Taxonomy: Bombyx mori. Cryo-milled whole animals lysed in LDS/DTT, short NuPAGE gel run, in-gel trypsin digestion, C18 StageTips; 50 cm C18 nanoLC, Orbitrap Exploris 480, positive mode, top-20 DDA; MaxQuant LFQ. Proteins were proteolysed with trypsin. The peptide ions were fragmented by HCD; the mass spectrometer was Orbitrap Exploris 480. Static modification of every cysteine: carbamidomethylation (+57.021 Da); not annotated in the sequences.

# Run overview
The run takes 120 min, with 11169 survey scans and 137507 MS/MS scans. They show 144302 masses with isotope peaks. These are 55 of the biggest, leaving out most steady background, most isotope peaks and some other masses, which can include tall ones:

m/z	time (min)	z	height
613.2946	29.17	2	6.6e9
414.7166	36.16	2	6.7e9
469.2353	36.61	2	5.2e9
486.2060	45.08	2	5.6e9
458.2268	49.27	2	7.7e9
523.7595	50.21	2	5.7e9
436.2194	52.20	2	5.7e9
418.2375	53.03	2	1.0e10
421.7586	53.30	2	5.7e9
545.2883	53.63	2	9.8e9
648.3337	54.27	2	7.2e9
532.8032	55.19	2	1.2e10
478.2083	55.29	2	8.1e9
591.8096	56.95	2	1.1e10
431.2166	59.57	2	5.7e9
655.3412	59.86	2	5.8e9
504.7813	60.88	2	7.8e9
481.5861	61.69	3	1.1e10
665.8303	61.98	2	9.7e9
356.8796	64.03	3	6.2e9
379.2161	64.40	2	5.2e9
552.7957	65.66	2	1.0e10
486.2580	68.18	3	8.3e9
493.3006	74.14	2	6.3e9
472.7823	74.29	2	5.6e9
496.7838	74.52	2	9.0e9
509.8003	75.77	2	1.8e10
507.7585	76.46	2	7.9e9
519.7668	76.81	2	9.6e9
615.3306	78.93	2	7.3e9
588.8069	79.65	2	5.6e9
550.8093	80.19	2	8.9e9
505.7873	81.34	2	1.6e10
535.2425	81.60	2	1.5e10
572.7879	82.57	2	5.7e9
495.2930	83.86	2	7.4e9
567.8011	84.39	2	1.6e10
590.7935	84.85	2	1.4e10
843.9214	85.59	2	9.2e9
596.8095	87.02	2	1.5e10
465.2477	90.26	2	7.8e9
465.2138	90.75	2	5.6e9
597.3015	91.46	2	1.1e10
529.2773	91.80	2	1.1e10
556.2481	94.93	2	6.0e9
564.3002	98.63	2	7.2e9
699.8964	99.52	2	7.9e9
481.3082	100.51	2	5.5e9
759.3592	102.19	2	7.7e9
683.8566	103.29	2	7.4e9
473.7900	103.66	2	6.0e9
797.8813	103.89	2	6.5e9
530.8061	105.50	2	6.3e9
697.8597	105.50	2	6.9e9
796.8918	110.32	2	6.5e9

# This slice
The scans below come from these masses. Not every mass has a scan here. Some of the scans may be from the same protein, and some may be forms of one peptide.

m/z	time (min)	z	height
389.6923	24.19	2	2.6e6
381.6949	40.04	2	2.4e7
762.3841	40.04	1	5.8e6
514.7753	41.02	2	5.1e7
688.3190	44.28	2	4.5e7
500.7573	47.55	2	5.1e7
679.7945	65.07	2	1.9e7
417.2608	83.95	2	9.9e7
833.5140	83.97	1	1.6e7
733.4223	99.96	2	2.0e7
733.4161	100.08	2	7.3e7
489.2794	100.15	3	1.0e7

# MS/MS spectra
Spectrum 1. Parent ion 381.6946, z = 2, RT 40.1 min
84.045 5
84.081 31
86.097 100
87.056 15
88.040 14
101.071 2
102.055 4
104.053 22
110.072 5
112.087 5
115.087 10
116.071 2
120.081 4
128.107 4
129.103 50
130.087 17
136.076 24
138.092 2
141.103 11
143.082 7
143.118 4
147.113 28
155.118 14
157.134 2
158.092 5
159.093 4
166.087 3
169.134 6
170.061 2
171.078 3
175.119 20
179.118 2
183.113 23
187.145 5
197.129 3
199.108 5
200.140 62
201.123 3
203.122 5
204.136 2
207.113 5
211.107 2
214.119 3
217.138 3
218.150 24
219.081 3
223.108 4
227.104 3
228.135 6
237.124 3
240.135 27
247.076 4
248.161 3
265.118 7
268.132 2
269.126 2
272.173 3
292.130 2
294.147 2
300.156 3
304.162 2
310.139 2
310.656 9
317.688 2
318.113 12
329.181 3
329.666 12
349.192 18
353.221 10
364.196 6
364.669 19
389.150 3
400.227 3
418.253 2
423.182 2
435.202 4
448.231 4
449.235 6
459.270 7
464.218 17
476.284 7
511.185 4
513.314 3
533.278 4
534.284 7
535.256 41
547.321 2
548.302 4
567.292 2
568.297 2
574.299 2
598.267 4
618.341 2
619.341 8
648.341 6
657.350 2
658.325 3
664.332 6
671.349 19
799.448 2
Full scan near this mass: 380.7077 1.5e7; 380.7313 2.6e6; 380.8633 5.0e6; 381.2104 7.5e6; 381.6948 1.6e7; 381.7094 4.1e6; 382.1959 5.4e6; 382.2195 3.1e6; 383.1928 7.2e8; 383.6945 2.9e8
Assignment: NLADMAK (0.99)
Matched peaks: y1 147.11 | y2 218.15 | y3 349.19 | y4 464.22 | y5 535.26 | y5^2 268.13 | y6 648.34 | b2 228.14 | y1-H2O 129.10 | y1-NH3 130.09 | y2-NH3 201.12 | b2-NH3 211.11 | b6-H2O 598.27 | a1 87.06 | a2 200.14 | internal-LAD 300.16 | internal-ADM 318.11 | internal-ADMA 389.15 | immonium K-NH3 84.08 | immonium L/I 86.10 | immonium D 88.04 | immonium M 104.05

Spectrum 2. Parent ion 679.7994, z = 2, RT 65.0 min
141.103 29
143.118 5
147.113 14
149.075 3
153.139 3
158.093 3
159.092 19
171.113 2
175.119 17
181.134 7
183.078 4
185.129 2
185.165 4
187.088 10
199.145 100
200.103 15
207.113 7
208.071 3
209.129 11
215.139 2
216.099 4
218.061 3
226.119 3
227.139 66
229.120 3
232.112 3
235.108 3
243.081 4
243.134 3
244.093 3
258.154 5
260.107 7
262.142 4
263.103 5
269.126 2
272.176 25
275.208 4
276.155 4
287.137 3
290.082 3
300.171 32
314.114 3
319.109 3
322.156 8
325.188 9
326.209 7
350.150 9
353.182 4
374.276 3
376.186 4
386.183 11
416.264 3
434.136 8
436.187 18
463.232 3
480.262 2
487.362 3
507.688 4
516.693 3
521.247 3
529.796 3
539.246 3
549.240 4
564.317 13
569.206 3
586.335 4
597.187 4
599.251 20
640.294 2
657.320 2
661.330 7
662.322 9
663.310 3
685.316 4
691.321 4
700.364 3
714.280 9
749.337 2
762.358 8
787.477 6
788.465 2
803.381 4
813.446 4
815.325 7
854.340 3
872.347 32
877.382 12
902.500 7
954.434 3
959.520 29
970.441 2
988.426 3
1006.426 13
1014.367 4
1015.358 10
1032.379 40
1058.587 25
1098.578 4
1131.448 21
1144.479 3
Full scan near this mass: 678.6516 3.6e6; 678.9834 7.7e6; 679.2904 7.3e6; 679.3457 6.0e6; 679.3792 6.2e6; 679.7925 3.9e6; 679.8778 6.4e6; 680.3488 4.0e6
Assignment: [-17.0265]-QAAVEDACDAVAR (0.90)
Matched peaks: y1 175.12 | y4 416.26 | y6 691.32 | y7 762.36 | y8 877.38 | y9 1006.43 | b2 183.08 | b4 353.18 | y1-NH3 158.09 | y9-H2O 988.43 | a3 226.12 | a4 325.19

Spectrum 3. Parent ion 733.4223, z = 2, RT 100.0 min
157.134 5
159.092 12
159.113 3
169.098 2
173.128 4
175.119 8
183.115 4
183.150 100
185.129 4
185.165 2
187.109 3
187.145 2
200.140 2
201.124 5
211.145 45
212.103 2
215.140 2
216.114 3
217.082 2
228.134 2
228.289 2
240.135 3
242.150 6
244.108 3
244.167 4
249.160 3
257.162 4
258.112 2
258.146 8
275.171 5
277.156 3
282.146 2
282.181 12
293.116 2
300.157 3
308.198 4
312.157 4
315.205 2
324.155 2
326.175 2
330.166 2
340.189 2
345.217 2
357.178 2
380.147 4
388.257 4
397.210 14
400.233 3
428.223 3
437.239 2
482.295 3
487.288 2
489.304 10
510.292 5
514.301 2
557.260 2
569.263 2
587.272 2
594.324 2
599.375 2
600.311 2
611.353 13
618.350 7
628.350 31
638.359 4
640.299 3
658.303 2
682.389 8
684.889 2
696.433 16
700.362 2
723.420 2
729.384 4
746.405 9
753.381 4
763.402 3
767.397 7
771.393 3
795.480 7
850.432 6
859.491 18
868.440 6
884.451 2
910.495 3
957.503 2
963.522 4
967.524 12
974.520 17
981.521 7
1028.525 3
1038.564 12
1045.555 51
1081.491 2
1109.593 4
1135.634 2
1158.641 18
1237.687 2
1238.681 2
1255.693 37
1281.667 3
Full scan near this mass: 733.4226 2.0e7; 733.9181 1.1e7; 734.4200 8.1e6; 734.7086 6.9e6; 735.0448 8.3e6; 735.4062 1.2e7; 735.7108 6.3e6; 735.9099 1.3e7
Assignment: PLPLADLQETLQK (0.90)
Matched peaks: y2 275.17 | y3 388.26 | y4 489.30 | y5 618.35 | y6 746.41 | y7 859.49 | y8 974.52 | y9 1045.56 | y10 1158.64 | y11 1255.69 | y11^2 628.35 | y12^2 684.89 | b2 211.15 | b3 308.20 | y2-H2O 257.16 | y2-NH3 258.15 | y6-NH3 729.38 | y9-NH3 1028.53 | y11-H2O 1237.69 | a2 183.15 | internal-LA-CO 157.13 | internal-LA 185.13 | internal-TL-CO 187.15 | internal-TL 215.14 | internal-LQ 242.15 | internal-PLA 282.18 | internal-LAD 300.16 | internal-DLQ 357.18 | internal-PLAD 397.21 | internal-PLADL 510.29 | y11-H2O 13C 1238.68

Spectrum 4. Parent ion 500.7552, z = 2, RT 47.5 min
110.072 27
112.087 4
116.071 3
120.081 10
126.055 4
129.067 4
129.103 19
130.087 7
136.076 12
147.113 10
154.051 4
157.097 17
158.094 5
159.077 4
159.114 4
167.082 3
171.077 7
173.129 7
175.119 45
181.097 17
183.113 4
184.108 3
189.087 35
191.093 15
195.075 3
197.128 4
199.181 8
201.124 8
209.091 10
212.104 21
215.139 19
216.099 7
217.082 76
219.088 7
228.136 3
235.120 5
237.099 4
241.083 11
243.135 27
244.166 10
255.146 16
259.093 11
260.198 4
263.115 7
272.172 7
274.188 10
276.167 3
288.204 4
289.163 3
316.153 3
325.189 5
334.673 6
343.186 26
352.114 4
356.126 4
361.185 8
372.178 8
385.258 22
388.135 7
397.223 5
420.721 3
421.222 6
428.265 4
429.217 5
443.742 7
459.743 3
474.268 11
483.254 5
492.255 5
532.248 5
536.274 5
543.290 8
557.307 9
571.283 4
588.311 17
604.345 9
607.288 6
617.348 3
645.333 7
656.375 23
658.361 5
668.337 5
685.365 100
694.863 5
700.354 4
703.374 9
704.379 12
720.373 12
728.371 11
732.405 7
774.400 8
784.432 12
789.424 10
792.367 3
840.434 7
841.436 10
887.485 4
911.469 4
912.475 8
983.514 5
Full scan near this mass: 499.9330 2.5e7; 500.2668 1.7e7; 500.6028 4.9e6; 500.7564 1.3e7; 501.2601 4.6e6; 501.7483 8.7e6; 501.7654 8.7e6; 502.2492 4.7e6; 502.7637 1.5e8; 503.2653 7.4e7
Assignment: SEVPNIADR (0.90)
Matched peaks: y1 175.12 | y3 361.19 | y4 474.27 | y5 588.31 | y6 685.37 | y6^2 343.19 | y7 784.43 | b2 217.08 | b3 316.15 | y1-NH3 158.09 | y5-NH3 571.28 | y6-NH3 668.34 | y6-NH3^2 334.67 | a2 189.09 | internal-PNI 325.19 | immonium R-NH3 112.09
Likely also present: VGASLSAAHSDVINR, 3+, precursor 499.60. Ions: b2 157.10 | b3 228.14 | y2 289.16 | y6 703.37 | y7 840.43 | y8 911.47

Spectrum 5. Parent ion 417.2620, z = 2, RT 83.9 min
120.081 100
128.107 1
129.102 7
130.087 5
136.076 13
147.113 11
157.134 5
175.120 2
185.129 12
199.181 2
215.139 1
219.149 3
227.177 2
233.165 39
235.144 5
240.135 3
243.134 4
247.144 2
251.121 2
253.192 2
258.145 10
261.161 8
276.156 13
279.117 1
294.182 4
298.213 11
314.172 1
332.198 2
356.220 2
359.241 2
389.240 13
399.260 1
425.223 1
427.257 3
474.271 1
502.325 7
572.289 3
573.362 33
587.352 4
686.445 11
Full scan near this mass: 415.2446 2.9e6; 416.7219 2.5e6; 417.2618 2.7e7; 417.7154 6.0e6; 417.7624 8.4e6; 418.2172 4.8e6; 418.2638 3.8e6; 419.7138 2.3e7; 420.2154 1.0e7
Assignment: FLALLEK (0.99)
Matched peaks: y1 147.11 | y2 276.16 | y3 389.24 | y4 502.33 | y5 573.36 | y6 686.45 | b2 261.16 | b3 332.20 | y1-H2O 129.10 | y1-NH3 130.09 | y2-H2O 258.15 | a2 233.17 | internal-LA-CO 157.13 | internal-LA 185.13 | internal-LL-CO 199.18 | internal-LE-CO 215.14 | internal-LL 227.18 | internal-LE 243.13 | internal-LAL 298.21 | internal-LLE 356.22 | internal-ALLE 427.26 | immonium F 120.08

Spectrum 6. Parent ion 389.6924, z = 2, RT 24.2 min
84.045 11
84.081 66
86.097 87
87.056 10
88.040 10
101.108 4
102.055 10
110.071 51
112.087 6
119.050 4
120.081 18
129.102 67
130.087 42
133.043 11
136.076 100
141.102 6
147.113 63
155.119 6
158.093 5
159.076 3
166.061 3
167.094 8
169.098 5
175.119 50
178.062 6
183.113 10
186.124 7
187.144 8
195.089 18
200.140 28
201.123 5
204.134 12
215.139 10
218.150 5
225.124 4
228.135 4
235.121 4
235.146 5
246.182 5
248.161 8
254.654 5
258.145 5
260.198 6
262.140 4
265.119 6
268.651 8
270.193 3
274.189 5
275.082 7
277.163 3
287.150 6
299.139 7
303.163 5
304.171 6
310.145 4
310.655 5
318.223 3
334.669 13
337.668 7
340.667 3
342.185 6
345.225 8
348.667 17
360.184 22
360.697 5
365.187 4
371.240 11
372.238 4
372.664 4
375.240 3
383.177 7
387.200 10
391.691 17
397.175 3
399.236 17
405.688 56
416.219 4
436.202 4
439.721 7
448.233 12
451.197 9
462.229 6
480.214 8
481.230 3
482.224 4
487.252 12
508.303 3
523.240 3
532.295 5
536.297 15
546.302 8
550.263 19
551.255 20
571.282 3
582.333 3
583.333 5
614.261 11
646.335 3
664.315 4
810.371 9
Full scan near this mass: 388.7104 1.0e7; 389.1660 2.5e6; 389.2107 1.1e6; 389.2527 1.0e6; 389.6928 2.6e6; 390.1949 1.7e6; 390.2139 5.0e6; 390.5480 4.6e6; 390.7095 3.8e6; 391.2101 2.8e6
Against scan 1, this peptide measures about 16.00 Da heavier. Shared peaks include scan 1's b2, y1 and y2. Shifted by that mass: that scan's y3 to 365.19, y4 to 480.21, y5 to 551.26.
Assignment: NLADM[+15.9949]AK (0.99)
Matched peaks: y1 147.11 | y2 218.15 | y3 365.19 | y4 480.21 | y5 551.26 | b2 228.14 | y1-H2O 129.10 | y1-NH3 130.09 | y2-NH3 201.12 | y4-CH4SO 416.22 | y5-CH4SO 487.25 | b4-NH3 397.18 | b6-H2O 614.26 | a1 87.06 | a2 200.14 | immonium K-NH3 84.08 | immonium L/I 86.10 | immonium D 88.04 | immonium K 101.11

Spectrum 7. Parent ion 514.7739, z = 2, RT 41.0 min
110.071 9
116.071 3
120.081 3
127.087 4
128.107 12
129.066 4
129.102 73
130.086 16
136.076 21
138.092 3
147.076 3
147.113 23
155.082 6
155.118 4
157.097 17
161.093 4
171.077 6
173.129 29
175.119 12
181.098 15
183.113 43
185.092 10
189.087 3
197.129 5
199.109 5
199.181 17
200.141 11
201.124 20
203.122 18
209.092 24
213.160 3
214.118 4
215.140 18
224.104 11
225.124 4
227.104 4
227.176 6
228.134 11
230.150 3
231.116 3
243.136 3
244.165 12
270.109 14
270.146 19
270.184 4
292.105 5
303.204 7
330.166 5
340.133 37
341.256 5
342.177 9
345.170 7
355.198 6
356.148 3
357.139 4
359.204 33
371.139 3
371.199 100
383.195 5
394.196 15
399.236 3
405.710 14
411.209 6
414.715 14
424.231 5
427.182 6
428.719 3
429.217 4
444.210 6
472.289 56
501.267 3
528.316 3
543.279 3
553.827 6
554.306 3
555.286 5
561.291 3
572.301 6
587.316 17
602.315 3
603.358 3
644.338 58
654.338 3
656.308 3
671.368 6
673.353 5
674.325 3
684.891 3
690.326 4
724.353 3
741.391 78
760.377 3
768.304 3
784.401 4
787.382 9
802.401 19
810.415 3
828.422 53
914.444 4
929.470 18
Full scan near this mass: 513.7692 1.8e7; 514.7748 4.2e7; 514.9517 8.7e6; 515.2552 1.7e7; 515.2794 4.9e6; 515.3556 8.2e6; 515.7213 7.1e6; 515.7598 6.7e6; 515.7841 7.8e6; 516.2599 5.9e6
Assignment: VTSPGDLPSR (0.99)
Matched peaks: y1 175.12 | y3 359.20 | y4 472.29 | y5 587.32 | y6 644.34 | y7 741.39 | y7^2 371.20 | y8 828.42 | y8^2 414.72 | y9 929.47 | b2 201.12 | y3-NH3 342.18 | y8-H2O 810.42 | y8-H2O^2 405.71 | b2-H2O 183.11 | b3-H2O 270.15 | a2 173.13 | internal-PG-CO 127.09 | internal-PG 155.08 | internal-SP-CO 157.10 | internal-TS-CO 161.09 | internal-TS-H2O 171.08 | internal-SP 185.09 | internal-TS 189.09 | internal-PGD 270.11 | internal-SPGD 357.14 | internal-PGDL 383.20

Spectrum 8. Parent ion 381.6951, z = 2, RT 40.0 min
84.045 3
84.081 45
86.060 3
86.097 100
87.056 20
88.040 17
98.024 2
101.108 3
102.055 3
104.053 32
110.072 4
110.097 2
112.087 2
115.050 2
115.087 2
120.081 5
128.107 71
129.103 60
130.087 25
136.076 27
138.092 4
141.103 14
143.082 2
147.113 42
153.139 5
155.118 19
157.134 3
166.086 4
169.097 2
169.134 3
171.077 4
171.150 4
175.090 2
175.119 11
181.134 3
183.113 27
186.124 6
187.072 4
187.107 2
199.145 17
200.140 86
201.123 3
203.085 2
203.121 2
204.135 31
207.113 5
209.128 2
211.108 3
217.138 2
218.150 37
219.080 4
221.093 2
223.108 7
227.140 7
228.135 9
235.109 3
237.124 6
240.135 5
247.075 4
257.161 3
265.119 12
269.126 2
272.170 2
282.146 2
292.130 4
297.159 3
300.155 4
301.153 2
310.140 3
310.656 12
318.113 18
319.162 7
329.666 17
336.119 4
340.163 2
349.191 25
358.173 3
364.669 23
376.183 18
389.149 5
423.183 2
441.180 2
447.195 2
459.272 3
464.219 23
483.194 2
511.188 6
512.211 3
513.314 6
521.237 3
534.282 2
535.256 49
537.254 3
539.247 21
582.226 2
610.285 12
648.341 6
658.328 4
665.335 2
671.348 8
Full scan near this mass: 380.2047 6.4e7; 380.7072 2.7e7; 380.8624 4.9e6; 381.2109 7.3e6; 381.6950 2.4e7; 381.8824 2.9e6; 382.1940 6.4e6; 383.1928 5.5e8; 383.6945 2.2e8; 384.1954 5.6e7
The same precursor as scan 1 and at about the same time. Shared peaks include that scan's b2, y1, y2, y3, y4, y5 and y6.
Assignment: NLADMAK (0.99)
Matched peaks: y1 147.11 | y2 218.15 | y3 349.19 | y4 464.22 | y5 535.26 | y6 648.34 | b2 228.14 | y1-H2O 129.10 | y1-NH3 130.09 | y2-NH3 201.12 | y4-NH3 447.20 | b2-NH3 211.11 | b3-NH3 282.15 | a1 87.06 | a2 200.14 | internal-MA-CO 175.09 | internal-AD 187.07 | internal-MA 203.09 | internal-DM-CO 219.08 | internal-DM 247.08 | internal-LAD 300.16 | internal-ADM 318.11 | internal-ADMA 389.15 | immonium K-NH3 84.08 | immonium L/I 86.10 | immonium D 88.04 | immonium K 101.11 | immonium M 104.05

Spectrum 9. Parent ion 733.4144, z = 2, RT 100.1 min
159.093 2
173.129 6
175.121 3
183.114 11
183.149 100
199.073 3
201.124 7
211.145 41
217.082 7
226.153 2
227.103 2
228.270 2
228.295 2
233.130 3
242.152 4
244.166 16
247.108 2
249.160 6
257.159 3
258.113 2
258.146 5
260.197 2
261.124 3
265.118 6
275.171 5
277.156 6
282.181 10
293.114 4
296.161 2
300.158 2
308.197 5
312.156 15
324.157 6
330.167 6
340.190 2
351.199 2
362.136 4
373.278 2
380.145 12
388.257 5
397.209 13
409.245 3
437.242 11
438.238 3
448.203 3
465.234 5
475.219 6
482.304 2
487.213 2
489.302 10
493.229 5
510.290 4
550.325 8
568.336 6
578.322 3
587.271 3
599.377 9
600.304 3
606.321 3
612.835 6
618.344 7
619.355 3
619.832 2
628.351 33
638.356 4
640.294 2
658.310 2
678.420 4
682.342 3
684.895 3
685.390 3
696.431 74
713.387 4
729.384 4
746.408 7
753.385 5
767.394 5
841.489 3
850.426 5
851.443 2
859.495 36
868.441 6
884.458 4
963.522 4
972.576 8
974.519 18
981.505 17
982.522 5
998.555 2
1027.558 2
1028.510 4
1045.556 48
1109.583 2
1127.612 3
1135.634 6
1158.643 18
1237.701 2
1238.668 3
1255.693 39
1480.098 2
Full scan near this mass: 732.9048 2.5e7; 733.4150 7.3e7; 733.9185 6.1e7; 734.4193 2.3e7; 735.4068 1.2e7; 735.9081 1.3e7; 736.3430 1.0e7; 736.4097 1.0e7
Same precursor as scan 3 and at about the same time. Shared peaks include scan 3's y6, y7, y8, y9, y10, y11, y11^2 and y12^2.
Assignment: PLPLADLQETLQK (0.99)
Matched peaks: y2 275.17 | y3 388.26 | y4 489.30 | y5 618.34 | y6 746.41 | y7 859.50 | y8 974.52 | y9 1045.56 | y10 1158.64 | y11 1255.69 | y11^2 628.35 | y12^2 684.90 | b2 211.15 | b3 308.20 | y2-NH3 258.15 | y6-NH3 729.38 | y7-H2O 841.49 | y11-NH3 1238.67 | y11-NH3^2 619.83 | a2 183.15 | internal-LQ 242.15 | internal-PLA 282.18 | internal-LAD 300.16 | internal-PLAD 397.21 | internal-PLADL 510.29 | internal-PLADLQ 638.36

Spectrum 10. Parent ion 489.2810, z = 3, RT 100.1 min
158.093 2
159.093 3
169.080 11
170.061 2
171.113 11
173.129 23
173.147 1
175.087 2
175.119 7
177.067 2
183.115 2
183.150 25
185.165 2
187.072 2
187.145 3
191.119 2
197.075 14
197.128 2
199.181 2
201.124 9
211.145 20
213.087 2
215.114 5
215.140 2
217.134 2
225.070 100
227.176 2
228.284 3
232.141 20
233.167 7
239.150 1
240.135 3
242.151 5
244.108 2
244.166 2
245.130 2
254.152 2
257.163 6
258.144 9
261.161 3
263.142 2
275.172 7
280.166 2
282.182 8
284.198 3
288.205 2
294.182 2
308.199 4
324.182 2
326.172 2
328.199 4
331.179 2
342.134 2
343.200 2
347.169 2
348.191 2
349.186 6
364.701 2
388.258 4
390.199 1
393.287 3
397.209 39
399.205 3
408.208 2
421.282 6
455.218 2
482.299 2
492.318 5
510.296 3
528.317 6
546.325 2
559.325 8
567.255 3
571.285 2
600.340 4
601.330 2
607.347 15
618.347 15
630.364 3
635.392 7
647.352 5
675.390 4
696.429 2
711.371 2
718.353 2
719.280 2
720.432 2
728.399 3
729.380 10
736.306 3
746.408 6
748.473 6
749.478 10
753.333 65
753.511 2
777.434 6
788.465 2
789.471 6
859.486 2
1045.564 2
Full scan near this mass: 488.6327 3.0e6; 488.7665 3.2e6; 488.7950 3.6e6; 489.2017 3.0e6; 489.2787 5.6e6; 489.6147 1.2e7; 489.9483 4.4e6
Same neutral mass as scan 9, at another charge and at about the same time. Shared peaks include scan 9's b2, b3, y2, y3, y5, y6, y7 and y9.
Assignment: PLPLADLQETLQK (0.99)
Matched peaks: y2 275.17 | y3 388.26 | y5 618.35 | y6 746.41 | y7 859.49 | y9 1045.56 | b2 211.15 | b3 308.20 | b4 421.28 | b5 492.32 | b6 607.35 | b7 720.43 | y2-H2O 257.16 | y2-NH3 258.14 | y5-H2O 600.34 | y6-H2O 728.40 | y6-NH3 729.38 | y6-H2O^2 364.70 | a2 183.15 | a4 393.29 | internal-PLA 282.18 | internal-TLQ 343.20 | internal-PLAD 397.21 | internal-PLADL 510.30

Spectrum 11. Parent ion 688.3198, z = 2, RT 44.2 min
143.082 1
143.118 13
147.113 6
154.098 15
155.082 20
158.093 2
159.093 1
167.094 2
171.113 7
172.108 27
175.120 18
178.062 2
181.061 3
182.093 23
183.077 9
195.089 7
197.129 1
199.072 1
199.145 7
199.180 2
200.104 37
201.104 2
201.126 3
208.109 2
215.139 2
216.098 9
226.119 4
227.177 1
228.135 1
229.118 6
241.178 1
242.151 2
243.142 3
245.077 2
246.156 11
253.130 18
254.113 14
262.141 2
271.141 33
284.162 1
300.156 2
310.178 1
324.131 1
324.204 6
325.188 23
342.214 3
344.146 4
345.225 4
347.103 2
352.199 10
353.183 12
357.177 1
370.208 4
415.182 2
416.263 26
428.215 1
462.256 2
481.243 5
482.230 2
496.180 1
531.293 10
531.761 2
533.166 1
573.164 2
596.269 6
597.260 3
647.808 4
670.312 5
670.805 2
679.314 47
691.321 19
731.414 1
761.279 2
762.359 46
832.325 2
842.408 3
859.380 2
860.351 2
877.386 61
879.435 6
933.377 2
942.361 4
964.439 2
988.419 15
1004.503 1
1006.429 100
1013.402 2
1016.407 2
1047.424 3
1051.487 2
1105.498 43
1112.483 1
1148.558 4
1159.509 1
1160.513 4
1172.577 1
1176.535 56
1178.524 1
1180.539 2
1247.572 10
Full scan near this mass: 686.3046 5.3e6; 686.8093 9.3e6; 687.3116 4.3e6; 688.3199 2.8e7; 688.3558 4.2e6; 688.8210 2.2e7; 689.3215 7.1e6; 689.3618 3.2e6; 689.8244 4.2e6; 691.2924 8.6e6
Against scan 2, the neutral mass is about 17.04 Da heavier. Recurring here: scan 2's y1, y4, y6, y7, y8 and y9.
Assignment: QAAVEDACDAVAR (0.99)
Matched peaks: y1 175.12 | y2 246.16 | y3 345.23 | y4 416.26 | y5 531.29 | y6 691.32 | y7 762.36 | y8 877.39 | y9 1006.43 | y10 1105.50 | y11 1176.54 | y12 1247.57 | b2 200.10 | b3 271.14 | b4 370.21 | y1-NH3 158.09 | y8-H2O 859.38 | y8-NH3 860.35 | y9-H2O 988.42 | y11-NH3 1159.51 | b2-H2O 182.09 | b2-NH3 183.08 | b3-H2O 253.13 | b3-NH3 254.11 | b4-H2O 352.20 | b4-NH3 353.18 | b5-H2O 481.24 | b5-NH3 482.23 | b6-H2O 596.27 | b9-H2O 942.36 | b10-H2O 1013.40 | a2 172.11 | a4 342.21 | precursor-H2O^2 679.31 | internal-AA 143.08 | internal-AV-CO 143.12 | internal-AV 171.11 | internal-VE-CO 201.13 | internal-VE 229.12 | internal-AAV 242.15 | internal-ED 245.08 | internal-AVE 300.16 | internal-VED 344.15 | internal-DAC 347.10 | internal-DAVA 357.18 | internal-AVED 415.18

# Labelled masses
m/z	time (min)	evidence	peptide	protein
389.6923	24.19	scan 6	NLADM[+15.9949]AK	Nesprin-1 (A0A8R2LZD3)
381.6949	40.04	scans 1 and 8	NLADMAK	Nesprin-1 (A0A8R2LZD3)
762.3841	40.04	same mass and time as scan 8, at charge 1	NLADMAK	Nesprin-1 (A0A8R2LZD3)
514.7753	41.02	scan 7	VTSPGDLPSR	Nesprin-1 (A0A8R2LZD3)
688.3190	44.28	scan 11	QAAVEDACDAVAR	Nesprin-1 (A0A8R2LZD3)
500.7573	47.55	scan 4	SEVPNIADR	Nesprin-1 (A0A8R2LZD3)
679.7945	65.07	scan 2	[-17.0265]-QAAVEDACDAVAR	Nesprin-1 (A0A8R2LZD3)
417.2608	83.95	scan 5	FLALLEK	Nesprin-1 (A0A8R2LZD3)
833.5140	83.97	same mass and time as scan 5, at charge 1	FLALLEK	Nesprin-1 (A0A8R2LZD3)
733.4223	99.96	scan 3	PLPLADLQETLQK	Nesprin-1 (A0A8R2LZD3)
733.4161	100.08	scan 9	PLPLADLQETLQK	Nesprin-1 (A0A8R2LZD3)
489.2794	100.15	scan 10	PLPLADLQETLQK	Nesprin-1 (A0A8R2LZD3)

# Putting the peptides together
- Scans 1, 2, 3, 4, 5, 6, 7, 8, 9, 10 and 11: 6 peptides of Nesprin-1 (A0A8R2LZD3). These scans cover residues 7576-7584, 7630-7649, 7664-7676, 7693-7699 and 7707-7716 of its 16957 residues.